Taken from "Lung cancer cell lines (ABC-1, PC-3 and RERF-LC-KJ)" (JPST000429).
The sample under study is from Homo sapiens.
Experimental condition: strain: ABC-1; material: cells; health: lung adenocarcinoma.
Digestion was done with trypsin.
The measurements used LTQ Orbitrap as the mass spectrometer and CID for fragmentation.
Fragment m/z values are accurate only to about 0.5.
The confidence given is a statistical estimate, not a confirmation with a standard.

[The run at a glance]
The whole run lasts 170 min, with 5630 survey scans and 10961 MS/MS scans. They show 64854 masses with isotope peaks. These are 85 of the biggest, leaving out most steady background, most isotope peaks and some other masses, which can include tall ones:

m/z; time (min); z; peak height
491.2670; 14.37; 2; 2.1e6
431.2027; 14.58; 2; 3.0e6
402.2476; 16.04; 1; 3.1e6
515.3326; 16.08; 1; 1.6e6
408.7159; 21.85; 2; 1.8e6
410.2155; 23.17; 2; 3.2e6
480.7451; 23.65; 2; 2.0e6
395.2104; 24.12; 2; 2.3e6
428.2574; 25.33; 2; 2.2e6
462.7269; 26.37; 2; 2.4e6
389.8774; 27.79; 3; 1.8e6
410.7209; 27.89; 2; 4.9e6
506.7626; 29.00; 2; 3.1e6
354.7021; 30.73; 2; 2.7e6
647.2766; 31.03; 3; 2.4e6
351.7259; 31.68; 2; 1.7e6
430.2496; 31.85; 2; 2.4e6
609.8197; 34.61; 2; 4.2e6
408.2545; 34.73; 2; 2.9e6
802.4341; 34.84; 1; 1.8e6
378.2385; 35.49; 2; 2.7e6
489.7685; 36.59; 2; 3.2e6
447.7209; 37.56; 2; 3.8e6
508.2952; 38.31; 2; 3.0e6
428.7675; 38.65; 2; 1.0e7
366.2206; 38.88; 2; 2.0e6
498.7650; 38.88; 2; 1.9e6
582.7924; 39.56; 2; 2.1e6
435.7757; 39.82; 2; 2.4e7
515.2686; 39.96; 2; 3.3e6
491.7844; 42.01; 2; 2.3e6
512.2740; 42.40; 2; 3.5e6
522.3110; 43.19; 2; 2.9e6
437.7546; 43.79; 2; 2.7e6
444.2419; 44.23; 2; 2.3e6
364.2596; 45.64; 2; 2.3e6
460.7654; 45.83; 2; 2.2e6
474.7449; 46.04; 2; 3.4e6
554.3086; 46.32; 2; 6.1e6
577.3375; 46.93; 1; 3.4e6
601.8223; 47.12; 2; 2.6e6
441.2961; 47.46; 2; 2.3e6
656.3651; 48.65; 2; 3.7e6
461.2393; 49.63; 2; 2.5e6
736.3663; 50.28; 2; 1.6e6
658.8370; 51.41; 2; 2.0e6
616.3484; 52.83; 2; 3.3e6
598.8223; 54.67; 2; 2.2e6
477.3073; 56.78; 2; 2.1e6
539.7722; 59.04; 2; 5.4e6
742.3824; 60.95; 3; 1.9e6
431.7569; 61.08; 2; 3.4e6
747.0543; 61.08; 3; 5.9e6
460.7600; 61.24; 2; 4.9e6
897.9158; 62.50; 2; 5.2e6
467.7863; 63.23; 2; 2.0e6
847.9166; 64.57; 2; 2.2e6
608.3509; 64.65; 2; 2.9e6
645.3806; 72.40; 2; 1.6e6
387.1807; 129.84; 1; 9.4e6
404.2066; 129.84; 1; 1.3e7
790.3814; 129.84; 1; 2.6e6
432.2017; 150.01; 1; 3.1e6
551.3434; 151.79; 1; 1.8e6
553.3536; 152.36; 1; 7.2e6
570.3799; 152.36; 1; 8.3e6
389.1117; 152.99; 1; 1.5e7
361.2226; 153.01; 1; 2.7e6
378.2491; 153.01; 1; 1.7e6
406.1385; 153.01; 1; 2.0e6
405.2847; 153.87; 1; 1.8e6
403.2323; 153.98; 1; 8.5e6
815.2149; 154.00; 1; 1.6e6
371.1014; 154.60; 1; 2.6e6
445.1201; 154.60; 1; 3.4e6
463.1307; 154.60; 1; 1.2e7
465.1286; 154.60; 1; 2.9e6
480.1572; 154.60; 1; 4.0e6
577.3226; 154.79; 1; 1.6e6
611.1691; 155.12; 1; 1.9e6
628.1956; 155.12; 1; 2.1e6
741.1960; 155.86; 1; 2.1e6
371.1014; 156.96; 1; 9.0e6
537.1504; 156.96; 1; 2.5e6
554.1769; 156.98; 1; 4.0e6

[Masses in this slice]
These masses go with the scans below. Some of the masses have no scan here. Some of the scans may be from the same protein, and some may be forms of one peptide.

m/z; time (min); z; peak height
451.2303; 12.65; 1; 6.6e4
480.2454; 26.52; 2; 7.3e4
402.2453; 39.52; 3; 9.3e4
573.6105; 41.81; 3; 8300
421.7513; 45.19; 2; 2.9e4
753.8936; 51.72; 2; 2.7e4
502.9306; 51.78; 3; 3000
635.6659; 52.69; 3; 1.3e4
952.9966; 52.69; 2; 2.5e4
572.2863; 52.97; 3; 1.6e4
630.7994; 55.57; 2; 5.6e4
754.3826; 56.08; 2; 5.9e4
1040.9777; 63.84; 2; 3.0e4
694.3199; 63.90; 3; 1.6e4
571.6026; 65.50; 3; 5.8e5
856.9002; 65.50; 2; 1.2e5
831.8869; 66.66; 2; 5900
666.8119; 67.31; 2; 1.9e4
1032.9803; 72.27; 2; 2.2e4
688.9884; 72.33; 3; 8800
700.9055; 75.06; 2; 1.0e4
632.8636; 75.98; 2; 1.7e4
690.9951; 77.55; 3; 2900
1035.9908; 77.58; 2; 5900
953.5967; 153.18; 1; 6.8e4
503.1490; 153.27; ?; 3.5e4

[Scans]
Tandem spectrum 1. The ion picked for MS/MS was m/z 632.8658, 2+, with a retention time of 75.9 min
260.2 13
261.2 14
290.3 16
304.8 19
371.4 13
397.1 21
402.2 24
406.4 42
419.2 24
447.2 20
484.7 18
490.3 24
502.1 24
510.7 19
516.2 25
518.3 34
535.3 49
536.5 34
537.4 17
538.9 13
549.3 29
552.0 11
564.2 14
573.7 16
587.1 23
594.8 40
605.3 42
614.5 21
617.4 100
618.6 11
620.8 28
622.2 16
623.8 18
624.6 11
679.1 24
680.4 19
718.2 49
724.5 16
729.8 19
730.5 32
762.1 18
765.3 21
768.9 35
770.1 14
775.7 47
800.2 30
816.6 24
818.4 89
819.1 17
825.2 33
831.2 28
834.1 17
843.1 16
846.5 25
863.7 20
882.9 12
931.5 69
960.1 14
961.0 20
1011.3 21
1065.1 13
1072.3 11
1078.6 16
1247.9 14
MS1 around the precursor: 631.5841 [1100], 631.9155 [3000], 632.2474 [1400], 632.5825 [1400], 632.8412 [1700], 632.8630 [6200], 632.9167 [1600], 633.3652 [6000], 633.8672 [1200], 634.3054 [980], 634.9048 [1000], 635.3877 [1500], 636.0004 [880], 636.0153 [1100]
Explained peaks: 406.4 y4, 535.3 y5, 818.4 y8, 931.5 y9, 447.2 b4, 518.3 b5, 617.4 b6, 730.5 b7, 419.2 a4, 490.3 a5, 623.8 prec-H2O 2+, 618.6 b6 isotope
Peptide: YGLLAVLETSAK (99%)

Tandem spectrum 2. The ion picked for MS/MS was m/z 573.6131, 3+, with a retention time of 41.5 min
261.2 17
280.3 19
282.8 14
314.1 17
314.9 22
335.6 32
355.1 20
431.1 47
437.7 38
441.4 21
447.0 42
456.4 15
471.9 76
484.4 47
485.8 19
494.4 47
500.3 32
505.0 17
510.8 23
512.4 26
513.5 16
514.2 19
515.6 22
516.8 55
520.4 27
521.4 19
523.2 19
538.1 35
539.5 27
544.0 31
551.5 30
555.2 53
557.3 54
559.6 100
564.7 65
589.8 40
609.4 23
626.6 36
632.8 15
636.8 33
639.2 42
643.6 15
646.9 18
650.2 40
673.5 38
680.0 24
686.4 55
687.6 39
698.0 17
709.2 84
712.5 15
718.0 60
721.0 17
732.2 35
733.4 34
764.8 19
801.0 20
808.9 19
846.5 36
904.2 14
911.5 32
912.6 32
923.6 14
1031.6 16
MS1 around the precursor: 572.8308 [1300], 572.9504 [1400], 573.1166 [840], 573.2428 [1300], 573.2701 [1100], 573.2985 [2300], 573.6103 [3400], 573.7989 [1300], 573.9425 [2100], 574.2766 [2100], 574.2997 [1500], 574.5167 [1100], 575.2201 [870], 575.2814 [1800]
Explained peaks: 431.1 y3, 559.6 y4, 280.3 y4 2+, 437.7 y6 2+, 494.4 y7 2+, 544.0 y8 2+, 520.4 b4, 846.5 b7, 516.8 b8 2+, 709.2 b11 2+
Peptide: M(ox)PQM(ox)IVNWQQQQR (99%)

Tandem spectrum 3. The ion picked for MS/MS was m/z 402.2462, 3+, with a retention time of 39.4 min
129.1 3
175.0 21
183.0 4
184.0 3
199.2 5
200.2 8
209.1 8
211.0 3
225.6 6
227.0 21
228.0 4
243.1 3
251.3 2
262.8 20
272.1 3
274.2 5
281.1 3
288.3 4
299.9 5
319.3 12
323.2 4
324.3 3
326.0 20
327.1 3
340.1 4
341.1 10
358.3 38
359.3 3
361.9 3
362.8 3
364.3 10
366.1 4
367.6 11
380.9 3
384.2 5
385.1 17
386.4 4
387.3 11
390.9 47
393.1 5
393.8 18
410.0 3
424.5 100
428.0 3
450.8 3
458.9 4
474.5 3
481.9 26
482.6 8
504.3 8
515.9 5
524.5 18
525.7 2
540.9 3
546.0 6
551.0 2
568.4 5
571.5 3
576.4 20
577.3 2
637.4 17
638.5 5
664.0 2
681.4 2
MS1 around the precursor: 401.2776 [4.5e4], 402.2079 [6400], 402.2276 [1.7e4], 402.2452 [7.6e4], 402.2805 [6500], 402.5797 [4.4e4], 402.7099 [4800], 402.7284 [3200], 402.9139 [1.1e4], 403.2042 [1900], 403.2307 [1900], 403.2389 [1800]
Explained peaks: 175.0 y1, 288.3 y2, 387.3 y3, 524.5 y4, 262.8 y4 2+, 637.4 y5, 319.3 y5 2+, 424.5 y7 2+, 481.9 y8 2+, 364.3 y9 3+, 243.1 b2, 358.3 b3, 568.4 b5, 681.4 b6, 515.9 b9 2+, 359.3 b3 isotope, 525.7 y4 isotope, 638.5 y5 isotope
Peptide: NKDPILHVLR (99%)

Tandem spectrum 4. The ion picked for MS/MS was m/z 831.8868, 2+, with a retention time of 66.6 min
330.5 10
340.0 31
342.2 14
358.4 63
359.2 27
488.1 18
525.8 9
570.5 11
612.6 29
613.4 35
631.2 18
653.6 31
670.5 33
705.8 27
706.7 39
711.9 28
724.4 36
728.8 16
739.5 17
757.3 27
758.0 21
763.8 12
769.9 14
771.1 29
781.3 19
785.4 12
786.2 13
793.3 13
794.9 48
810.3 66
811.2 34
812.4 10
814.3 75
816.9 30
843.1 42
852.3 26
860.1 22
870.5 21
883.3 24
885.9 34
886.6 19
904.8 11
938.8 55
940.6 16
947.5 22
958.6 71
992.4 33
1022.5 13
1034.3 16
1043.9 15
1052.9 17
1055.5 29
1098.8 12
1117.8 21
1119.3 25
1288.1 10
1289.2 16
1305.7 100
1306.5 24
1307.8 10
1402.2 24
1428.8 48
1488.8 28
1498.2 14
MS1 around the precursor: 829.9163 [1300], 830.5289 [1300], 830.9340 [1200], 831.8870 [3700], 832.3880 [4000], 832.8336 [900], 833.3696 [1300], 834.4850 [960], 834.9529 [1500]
Explained peaks: 358.4 y3, 852.3 y7, 653.6 b6, 724.4 b7, 958.6 b9, 1055.5 b10, 1305.7 b12, 940.6 b9-H2O
Peptide: GNHC[+71.0371]GIASFPSYPEI (90%)

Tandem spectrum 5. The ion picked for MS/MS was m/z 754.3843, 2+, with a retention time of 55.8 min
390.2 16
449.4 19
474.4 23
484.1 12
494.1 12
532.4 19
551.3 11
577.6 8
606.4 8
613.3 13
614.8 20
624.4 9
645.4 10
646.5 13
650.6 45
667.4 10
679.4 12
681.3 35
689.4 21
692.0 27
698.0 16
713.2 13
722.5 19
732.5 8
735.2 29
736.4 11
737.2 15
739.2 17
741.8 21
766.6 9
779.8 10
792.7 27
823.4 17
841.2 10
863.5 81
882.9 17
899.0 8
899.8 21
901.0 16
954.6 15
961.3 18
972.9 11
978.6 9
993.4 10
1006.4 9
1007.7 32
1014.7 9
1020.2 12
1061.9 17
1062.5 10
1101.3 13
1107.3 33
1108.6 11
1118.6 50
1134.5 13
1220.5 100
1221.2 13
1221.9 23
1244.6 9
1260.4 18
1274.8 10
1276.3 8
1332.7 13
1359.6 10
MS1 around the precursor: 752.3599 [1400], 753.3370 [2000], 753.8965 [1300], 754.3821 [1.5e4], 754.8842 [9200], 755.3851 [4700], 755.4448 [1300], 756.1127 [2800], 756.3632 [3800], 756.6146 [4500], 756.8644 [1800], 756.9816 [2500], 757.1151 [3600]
Explained peaks: 390.2 y4, 650.6 y6, 863.5 y8, 978.6 y9, 1107.3 y10, 1220.5 y11, 698.0 y12 2+, 645.4 b5, 1118.6 b9, 732.5 y7-NH3, 954.6 b8-NH3, 1244.6 b11-H2O
Peptide: IC[+71.0371]LEDNVLM[+15.9949]SGVK (90%)

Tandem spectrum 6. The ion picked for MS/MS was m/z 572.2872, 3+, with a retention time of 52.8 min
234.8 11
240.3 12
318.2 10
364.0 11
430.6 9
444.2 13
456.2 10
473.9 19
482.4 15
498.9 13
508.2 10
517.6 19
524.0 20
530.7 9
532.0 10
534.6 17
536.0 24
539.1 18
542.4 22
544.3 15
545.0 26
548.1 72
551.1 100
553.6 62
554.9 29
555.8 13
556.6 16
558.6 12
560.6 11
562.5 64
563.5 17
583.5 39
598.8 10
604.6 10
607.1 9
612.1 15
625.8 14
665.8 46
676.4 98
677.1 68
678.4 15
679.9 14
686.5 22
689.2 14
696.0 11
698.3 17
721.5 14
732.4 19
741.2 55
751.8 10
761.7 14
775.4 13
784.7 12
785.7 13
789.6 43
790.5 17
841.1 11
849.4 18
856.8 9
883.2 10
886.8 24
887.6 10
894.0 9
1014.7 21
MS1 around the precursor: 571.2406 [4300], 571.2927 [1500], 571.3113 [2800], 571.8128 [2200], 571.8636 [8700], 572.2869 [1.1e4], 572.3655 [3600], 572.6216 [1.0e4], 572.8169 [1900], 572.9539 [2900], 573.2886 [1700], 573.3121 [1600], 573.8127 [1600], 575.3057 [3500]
Explained peaks: 548.1 y9 2+, 676.4 y11 2+, 741.2 y12 2+, 784.7 y13 2+, 364.0 b3, 721.5 b12 2+, 583.5 y10 2+ or b10 2+
Peptide: M(ox)SEWAPRPPPEFVR (99%)

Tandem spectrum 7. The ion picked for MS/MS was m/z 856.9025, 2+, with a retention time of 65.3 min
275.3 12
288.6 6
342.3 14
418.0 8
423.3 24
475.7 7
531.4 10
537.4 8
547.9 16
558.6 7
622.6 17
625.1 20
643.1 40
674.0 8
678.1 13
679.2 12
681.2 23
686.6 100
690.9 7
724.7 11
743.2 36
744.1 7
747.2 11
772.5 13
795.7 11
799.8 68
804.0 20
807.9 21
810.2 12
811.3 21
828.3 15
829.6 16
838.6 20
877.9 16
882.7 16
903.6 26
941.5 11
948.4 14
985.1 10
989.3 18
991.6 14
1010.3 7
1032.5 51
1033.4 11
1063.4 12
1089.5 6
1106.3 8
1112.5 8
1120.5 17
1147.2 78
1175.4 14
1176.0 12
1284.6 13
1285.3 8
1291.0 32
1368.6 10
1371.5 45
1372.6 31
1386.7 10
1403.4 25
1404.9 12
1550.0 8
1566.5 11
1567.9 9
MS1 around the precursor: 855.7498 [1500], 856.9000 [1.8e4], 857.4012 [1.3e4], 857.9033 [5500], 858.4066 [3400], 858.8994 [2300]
Explained peaks: 423.3 y3, 625.1 y5, 772.5 y6, 903.6 y7, 1032.5 y8, 1147.2 y9, 1284.6 y10, 643.1 y10 2+, 1371.5 y11, 686.6 y11 2+, 743.2 y12 2+, 799.8 y13 2+, 342.3 b3, 681.2 b6, 810.2 b7, 941.5 b8, 1175.4 b10, 1403.4 b12, 1566.5 b13, 1033.4 y8 isotope, 1372.6 y11 isotope
Peptide: DLISHDEMFSDIYK (99%)

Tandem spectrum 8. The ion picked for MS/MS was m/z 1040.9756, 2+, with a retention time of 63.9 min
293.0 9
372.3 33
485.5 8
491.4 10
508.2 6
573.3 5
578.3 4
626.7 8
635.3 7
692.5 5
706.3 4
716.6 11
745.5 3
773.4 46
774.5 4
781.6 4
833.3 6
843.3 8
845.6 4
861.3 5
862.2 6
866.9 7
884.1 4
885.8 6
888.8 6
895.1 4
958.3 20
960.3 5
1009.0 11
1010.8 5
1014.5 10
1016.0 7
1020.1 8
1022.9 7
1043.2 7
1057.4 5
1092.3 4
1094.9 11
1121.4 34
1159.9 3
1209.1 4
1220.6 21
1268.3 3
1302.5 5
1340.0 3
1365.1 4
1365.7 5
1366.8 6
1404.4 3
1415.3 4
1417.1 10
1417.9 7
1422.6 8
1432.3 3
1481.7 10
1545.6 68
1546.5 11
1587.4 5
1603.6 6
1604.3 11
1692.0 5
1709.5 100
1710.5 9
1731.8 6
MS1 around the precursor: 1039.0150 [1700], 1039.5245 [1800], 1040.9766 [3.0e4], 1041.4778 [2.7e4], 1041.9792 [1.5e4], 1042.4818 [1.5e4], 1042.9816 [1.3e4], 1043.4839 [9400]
Explained peaks: 372.3 y3, 485.5 y4, 716.6 y6, 845.6 y7, 1121.4 y9, 1220.6 y10, 1545.6 y13, 773.4 y13 2+, 1731.8 y14, 895.1 y15 2+, 293.0 b2, 861.3 b7, 960.3 b8, 1365.7 b11, 1422.6 b12, 1709.5 b14, 843.3 b7-H2O, 508.2 a4, 833.3 a7, 1546.5 y13 isotope, 1710.5 b14 isotope
Peptide: YEGWPEVVEM[+15.9949]EGC[+71.0371]IPQK (90%)

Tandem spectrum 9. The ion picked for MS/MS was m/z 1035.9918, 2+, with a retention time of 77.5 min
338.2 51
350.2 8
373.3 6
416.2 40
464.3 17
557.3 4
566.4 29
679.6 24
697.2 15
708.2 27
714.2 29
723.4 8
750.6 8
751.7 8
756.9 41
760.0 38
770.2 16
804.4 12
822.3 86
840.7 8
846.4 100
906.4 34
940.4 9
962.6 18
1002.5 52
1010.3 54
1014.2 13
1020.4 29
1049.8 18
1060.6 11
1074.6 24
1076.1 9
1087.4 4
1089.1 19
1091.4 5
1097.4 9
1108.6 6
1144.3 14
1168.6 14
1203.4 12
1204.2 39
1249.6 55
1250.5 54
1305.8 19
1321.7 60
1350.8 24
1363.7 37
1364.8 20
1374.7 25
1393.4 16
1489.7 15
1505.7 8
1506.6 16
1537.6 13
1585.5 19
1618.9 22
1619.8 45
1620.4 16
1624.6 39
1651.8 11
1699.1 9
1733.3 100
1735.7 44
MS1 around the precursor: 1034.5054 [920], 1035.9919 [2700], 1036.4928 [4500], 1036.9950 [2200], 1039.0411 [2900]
Explained peaks: 338.2 y2, 566.4 y4, 679.6 y5, 750.6 y6, 1249.6 y11, 1363.7 y12, 1624.6 y14, 708.2 b6, 822.3 b7, 1091.4 b10, 1321.7 b12, 1505.7 b14, 1618.9 b15, 1020.4 y9-NH3, 804.4 b7-H2O, 962.6 y17 2+ or y8-H2O, 1250.5 y11 isotope, 1364.8 y12 isotope
Peptide: FIGENM(ox)NPDGMVALLDYR (99%)

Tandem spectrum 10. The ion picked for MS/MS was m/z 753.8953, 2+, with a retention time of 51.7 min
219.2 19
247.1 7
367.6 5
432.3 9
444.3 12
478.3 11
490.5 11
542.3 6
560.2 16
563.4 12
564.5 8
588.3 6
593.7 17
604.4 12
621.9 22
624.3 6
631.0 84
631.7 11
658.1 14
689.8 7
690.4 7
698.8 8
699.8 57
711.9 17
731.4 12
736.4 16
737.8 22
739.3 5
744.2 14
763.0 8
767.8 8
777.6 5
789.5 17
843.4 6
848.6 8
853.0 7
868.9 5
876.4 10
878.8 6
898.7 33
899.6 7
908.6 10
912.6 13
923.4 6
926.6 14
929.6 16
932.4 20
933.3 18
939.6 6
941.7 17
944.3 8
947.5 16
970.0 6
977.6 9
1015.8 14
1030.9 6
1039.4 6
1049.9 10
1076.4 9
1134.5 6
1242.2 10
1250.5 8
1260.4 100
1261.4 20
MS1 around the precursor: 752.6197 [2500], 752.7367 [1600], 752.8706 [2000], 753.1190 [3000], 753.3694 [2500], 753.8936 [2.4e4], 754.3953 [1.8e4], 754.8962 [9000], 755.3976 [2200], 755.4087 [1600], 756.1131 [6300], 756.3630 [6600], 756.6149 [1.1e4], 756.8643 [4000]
Explained peaks: 563.4 y5, 876.4 y8, 947.5 y9, 1076.4 y10, 1260.4 y12, 247.1 b2, 560.2 b5, 744.2 b7, 944.3 b9, 542.3 b5-H2O, 631.0 y12 2+ or b6
Peptide: M(ox)VPSEAISLSETVK (99%)

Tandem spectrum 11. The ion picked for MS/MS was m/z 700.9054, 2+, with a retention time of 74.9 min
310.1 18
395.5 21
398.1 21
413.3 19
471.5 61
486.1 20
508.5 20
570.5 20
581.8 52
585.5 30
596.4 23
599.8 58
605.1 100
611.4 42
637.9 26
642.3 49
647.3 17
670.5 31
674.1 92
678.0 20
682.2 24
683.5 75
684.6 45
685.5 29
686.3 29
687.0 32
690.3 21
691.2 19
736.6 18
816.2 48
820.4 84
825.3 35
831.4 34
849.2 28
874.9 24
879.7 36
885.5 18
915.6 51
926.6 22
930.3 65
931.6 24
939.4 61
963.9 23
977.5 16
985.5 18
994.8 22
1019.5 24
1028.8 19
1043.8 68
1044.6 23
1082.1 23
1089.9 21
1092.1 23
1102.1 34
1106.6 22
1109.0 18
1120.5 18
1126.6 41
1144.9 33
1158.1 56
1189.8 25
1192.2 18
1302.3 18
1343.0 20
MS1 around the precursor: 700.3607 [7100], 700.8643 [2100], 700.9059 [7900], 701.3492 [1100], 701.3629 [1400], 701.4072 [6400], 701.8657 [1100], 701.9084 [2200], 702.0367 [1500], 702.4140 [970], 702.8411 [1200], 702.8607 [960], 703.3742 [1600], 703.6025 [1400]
Explained peaks: 471.5 y6, 570.5 y7, 915.6 y10, 1028.8 y11, 486.1 b4, 585.5 b5, 831.4 b7, 1043.8 b9, 1044.6 b9 isotope
Peptide: M(ox)KPLVVFVLGGPGA (99%)

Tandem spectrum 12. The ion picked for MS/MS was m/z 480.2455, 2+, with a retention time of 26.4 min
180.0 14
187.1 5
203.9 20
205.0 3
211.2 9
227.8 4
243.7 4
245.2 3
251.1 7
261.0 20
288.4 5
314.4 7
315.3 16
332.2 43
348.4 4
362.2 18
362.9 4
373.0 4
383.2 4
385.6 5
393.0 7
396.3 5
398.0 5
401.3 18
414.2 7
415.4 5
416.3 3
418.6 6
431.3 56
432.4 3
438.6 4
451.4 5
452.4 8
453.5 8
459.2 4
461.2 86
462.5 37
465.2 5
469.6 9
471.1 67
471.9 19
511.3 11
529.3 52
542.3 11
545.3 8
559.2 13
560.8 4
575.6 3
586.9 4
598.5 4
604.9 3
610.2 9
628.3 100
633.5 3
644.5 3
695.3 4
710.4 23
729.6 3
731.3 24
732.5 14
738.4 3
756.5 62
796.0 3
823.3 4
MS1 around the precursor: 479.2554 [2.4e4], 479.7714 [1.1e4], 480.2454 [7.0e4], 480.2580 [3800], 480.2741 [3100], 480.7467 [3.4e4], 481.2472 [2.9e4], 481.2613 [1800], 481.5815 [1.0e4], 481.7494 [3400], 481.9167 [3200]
Explained peaks: 203.9 y2, 332.2 y3, 431.3 y4, 559.2 y5, 401.3 b4, 529.3 b5, 628.3 b6, 756.5 b7, 315.3 y3-NH3, 414.2 y4-NH3, 542.3 y5-NH3, 383.2 b4-H2O, 511.3 b5-H2O, 610.2 b6-H2O, 738.4 b7-H2O, 471.1 prec-H2O 2+, 432.4 y4 isotope
Peptide: EGTIQVQGQ (99%)

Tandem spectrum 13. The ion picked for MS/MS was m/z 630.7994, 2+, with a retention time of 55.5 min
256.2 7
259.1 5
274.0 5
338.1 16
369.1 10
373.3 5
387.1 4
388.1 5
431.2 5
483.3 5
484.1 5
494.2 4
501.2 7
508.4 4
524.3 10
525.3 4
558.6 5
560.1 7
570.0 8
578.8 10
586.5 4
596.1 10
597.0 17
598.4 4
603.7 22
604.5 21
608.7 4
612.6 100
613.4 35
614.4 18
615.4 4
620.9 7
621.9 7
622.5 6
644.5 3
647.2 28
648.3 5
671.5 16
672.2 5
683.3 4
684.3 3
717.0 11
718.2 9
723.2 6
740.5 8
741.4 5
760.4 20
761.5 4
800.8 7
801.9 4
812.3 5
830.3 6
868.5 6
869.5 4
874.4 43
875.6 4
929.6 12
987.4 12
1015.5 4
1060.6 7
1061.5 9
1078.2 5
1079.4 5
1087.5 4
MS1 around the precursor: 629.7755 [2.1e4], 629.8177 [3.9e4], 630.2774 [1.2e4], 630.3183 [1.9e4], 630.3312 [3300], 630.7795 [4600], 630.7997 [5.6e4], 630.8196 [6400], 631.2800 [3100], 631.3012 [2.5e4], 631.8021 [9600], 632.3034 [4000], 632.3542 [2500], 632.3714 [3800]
Explained peaks: 431.2 y3, 560.1 y4, 647.2 y5, 760.4 y6, 874.4 y7, 987.4 y8, 274.0 b3, 387.1 b4, 501.2 b5, 830.3 b8, 256.2 b3-H2O, 369.1 b4-H2O, 596.1 b6-H2O, 683.3 b7-H2O, 812.3 b8-H2O, 1087.5 b10-H2O, 648.3 y5 isotope, 761.5 y6 isotope
Peptide: DGTINLSEFQH (99%)

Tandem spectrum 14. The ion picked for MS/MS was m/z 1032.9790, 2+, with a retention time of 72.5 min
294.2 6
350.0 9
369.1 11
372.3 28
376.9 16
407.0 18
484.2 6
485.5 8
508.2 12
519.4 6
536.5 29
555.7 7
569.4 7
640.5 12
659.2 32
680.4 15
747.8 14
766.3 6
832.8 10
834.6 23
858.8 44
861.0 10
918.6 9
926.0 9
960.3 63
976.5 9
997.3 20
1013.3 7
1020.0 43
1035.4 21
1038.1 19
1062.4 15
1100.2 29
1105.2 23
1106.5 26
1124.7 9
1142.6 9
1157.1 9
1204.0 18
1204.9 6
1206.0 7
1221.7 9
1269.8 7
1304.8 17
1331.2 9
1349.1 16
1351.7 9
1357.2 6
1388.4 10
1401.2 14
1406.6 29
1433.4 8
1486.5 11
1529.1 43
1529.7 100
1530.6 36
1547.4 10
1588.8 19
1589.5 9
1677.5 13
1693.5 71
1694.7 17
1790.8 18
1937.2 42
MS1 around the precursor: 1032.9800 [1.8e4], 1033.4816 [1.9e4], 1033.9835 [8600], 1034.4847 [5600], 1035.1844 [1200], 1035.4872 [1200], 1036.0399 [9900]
Against scan 8, this peptide measures about 15.99 Da lighter. Recurring here: that scan's b8 and y3. Moved by the same mass: scan 8's b12 to 1406.6, b14 to 1693.5, y9 to 1105.2, y13 to 1529.7.
Explained peaks: 372.3 y3, 659.2 y5, 976.5 y8, 1105.2 y9, 1529.7 y13, 858.8 y14 2+, 350.0 b3, 960.3 b8, 1406.6 b12, 1693.5 b14, 1790.8 b15, 1388.4 b12-H2O, 508.2 a4, 1530.6 y13 isotope
Peptide: YEGWPEVVEMEGC[+71.0371]IPQK (90%)

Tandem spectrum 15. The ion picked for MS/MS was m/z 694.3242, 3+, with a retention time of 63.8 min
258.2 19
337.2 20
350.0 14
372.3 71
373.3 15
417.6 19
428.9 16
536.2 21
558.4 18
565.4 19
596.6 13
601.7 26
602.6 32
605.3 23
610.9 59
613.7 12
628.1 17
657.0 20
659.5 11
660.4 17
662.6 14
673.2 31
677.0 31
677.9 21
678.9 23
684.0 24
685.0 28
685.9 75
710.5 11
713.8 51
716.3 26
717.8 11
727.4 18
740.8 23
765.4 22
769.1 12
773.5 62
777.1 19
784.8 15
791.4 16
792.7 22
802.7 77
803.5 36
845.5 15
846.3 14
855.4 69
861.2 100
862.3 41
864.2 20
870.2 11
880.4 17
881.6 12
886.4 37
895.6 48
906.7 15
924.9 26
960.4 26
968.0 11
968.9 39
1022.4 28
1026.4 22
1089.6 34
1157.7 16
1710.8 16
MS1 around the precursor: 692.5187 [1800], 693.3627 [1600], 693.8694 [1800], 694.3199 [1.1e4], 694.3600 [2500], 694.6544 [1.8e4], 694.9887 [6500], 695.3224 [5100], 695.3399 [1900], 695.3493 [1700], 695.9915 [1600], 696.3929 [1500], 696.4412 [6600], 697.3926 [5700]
Same neutral mass as scan 8, in a different charge state and at about the same time. Shared peaks include that scan's b7, b8, y3, y6, y7 and y13 2+.
Explained peaks: 372.3 y3, 659.5 y5, 716.3 y6, 845.5 y7, 610.9 y10 2+, 660.4 y11 2+, 773.5 y13 2+, 350.0 b3, 536.2 b4, 861.2 b7, 960.4 b8, 1089.6 b9, 855.4 b14 2+, 968.0 b16 2+, 258.2 y2-NH3, 605.3 a5, 373.3 y3 isotope, 862.3 b7 isotope
Peptide: YEGWPEVVEM[+15.9949]EGC[+71.0371]IPQK (90%)

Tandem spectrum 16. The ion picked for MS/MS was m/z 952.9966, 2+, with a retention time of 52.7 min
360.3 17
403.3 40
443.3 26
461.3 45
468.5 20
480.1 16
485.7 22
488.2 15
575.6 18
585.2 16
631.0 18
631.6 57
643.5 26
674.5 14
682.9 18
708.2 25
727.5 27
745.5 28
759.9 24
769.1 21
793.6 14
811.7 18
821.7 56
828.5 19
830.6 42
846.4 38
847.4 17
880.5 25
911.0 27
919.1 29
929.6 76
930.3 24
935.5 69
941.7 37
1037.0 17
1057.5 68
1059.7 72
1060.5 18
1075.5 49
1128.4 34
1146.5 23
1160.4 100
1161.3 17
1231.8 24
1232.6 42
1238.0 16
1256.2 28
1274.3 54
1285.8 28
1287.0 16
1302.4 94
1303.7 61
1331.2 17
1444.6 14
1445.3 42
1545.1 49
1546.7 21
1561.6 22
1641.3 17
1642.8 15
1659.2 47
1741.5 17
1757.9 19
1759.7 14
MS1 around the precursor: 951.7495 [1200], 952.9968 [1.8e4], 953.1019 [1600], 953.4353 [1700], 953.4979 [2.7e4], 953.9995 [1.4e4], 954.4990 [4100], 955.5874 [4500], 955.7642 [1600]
Explained peaks: 360.3 y3, 461.3 y4, 631.6 y6, 830.6 y8, 480.1 y9 2+, 1059.7 y10, 1160.4 y11, 1231.8 y12, 1302.4 y13, 403.3 b3, 674.5 b6, 745.5 b7, 846.4 b8, 1075.5 b10, 1146.5 b11, 1444.6 b14, 443.3 y4-H2O, 585.2 b5-H2O, 727.5 b7-H2O, 828.5 b8-H2O, 1057.5 b10-H2O, 1642.8 b16-NH3, 847.4 b8 isotope, 1161.3 y11 isotope
Peptide: C[+71.0371]LDSIAATTQAQGLTNVK (90%)

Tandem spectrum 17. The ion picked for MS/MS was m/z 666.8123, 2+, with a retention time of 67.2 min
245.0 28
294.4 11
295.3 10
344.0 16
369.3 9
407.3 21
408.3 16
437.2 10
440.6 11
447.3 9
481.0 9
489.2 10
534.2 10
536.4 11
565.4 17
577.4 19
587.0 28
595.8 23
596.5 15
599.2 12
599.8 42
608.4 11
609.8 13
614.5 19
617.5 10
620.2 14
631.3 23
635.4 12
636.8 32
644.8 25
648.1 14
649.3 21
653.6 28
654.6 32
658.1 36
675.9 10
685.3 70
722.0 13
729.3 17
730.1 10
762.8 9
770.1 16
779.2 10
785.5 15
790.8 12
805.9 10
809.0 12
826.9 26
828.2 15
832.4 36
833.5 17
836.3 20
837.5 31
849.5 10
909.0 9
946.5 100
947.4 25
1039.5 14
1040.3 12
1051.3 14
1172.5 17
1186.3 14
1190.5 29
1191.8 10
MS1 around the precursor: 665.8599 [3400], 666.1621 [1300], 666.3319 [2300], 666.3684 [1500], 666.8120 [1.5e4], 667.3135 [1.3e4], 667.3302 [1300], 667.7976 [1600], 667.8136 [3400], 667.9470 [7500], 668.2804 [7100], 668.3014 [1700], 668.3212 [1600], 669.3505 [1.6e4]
Explained peaks: 407.3 y3, 685.3 y5, 832.4 y6, 946.5 y7, 1190.5 y9, 595.8 y9 2+, 1039.5 b9, 1172.5 y9-H2O, 620.2 a6, 631.3 b6-NH3 or y10 2+, 658.1 prec-H2O 2+, 833.5 y6 isotope, 947.4 y7 isotope
Peptide: AADENFDYLFK (99%)

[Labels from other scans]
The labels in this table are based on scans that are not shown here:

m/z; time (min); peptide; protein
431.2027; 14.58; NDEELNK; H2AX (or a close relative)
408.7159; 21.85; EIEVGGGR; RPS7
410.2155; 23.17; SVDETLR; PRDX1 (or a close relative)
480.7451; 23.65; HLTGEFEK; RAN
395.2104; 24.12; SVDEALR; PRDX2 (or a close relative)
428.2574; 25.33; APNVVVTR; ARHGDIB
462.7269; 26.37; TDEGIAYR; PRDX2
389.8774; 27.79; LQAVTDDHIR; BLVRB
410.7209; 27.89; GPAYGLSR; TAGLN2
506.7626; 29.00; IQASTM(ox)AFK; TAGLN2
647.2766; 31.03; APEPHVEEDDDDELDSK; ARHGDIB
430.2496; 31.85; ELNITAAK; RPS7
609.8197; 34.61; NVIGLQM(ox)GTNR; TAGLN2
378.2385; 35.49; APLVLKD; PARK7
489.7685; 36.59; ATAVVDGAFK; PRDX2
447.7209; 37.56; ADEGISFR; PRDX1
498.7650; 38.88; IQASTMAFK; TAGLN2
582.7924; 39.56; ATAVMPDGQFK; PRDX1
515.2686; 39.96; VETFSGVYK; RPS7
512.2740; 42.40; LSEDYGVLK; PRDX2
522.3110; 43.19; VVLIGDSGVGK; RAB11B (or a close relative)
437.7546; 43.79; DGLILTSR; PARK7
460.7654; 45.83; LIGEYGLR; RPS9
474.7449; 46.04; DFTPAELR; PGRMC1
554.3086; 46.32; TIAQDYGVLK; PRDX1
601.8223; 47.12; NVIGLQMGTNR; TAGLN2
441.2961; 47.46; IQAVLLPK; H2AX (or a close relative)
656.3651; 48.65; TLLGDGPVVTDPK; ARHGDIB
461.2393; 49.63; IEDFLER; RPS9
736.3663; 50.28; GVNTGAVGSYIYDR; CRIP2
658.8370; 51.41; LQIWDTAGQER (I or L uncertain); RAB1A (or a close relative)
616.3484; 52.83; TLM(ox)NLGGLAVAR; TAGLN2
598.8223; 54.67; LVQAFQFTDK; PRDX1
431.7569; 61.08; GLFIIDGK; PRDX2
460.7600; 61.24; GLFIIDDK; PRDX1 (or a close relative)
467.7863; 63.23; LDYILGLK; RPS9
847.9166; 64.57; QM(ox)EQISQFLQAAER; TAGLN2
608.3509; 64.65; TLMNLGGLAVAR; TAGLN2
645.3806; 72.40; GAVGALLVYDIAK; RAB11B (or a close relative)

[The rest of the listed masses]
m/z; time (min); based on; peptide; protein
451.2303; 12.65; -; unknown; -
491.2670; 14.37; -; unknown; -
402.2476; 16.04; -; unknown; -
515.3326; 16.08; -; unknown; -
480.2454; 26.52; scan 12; EGTIQVQGQ; ABHD14B
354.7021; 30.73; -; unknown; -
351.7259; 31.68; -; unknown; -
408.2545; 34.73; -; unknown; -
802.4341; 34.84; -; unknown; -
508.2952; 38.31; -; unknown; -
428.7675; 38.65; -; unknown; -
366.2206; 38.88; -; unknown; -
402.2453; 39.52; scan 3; NKDPILHVLR; METTL26
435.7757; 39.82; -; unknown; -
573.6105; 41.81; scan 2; M(ox)PQM(ox)IVNWQQQQR; GADD45GIP1
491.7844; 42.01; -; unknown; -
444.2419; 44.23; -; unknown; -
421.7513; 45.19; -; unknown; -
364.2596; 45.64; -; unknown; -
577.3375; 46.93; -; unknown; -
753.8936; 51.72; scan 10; M(ox)VPSEAISLSETVK; CD109
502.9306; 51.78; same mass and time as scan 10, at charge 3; M(ox)VPSEAISLSETVK; CD109
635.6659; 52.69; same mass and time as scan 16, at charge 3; C[+71.0371]LDSIAATTQAQGLTNVK; METTL26
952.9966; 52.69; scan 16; C[+71.0371]LDSIAATTQAQGLTNVK; METTL26
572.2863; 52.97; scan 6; M(ox)SEWAPRPPPEFVR; PRKRIP1
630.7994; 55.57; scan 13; DGTINLSEFQH; CIB1
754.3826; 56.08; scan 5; IC[+71.0371]LEDNVLM[+15.9949]SGVK; FAM3C
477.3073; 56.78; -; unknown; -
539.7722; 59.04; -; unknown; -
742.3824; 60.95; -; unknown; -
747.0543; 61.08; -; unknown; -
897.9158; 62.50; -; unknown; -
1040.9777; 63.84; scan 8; YEGWPEVVEM[+15.9949]EGC[+71.0371]IPQK; FAM3C
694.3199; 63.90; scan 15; YEGWPEVVEM[+15.9949]EGC[+71.0371]IPQK; FAM3C
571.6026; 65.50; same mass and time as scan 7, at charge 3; DLISHDEMFSDIYK; TPT1
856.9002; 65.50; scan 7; DLISHDEMFSDIYK; TPT1
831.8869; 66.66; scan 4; GNHC[+71.0371]GIASFPSYPEI; CTSS
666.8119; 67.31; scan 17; AADENFDYLFK; RAB19
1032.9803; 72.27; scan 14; YEGWPEVVEMEGC[+71.0371]IPQK; FAM3C
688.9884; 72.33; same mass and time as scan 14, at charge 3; YEGWPEVVEMEGC[+71.0371]IPQK; FAM3C
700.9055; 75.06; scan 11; M(ox)KPLVVFVLGGPGA; CMPK1
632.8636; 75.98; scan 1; YGLLAVLETSAK; RAB19
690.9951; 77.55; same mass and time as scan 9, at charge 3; FIGENM(ox)NPDGMVALLDYR; TPT1
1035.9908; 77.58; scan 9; FIGENM(ox)NPDGMVALLDYR; TPT1
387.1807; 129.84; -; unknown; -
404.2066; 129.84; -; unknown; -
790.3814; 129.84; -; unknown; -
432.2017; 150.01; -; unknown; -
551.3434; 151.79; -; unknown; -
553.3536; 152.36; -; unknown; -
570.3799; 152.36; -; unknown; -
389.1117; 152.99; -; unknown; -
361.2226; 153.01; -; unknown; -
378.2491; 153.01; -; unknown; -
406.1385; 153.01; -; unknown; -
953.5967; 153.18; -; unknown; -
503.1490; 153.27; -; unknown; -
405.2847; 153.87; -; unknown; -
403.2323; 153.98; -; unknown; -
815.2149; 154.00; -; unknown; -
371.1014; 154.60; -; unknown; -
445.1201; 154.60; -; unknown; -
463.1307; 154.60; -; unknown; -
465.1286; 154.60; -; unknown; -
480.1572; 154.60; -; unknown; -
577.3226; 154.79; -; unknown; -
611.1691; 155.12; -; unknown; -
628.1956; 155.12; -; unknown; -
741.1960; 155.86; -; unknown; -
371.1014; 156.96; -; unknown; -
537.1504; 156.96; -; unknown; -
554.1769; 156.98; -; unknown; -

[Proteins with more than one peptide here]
- Scans 1 and 17: 2 peptides of Ras-related protein Rab-19 (RAB19, A4D1S5). These scans cover residues 9-19 and 152-163 of its 217 residues.
- Scans 3 and 16: 2 peptides of Methyltransferase-like 26 (METTL26, Q96S19). These scans cover residues 10-19 and 63-80 of its 204 residues.
- Scans 5, 8, 14 and 15: 2 peptides of Protein FAM3C (FAM3C, Q92520). These scans cover residues 85-97 and 209-225 of its 227 residues.
- Scans 7 and 9: 2 peptides of Translationally-controlled tumor protein (TPT1, P13693). These scans cover residues 6-19 and 135-152 of its 172 residues.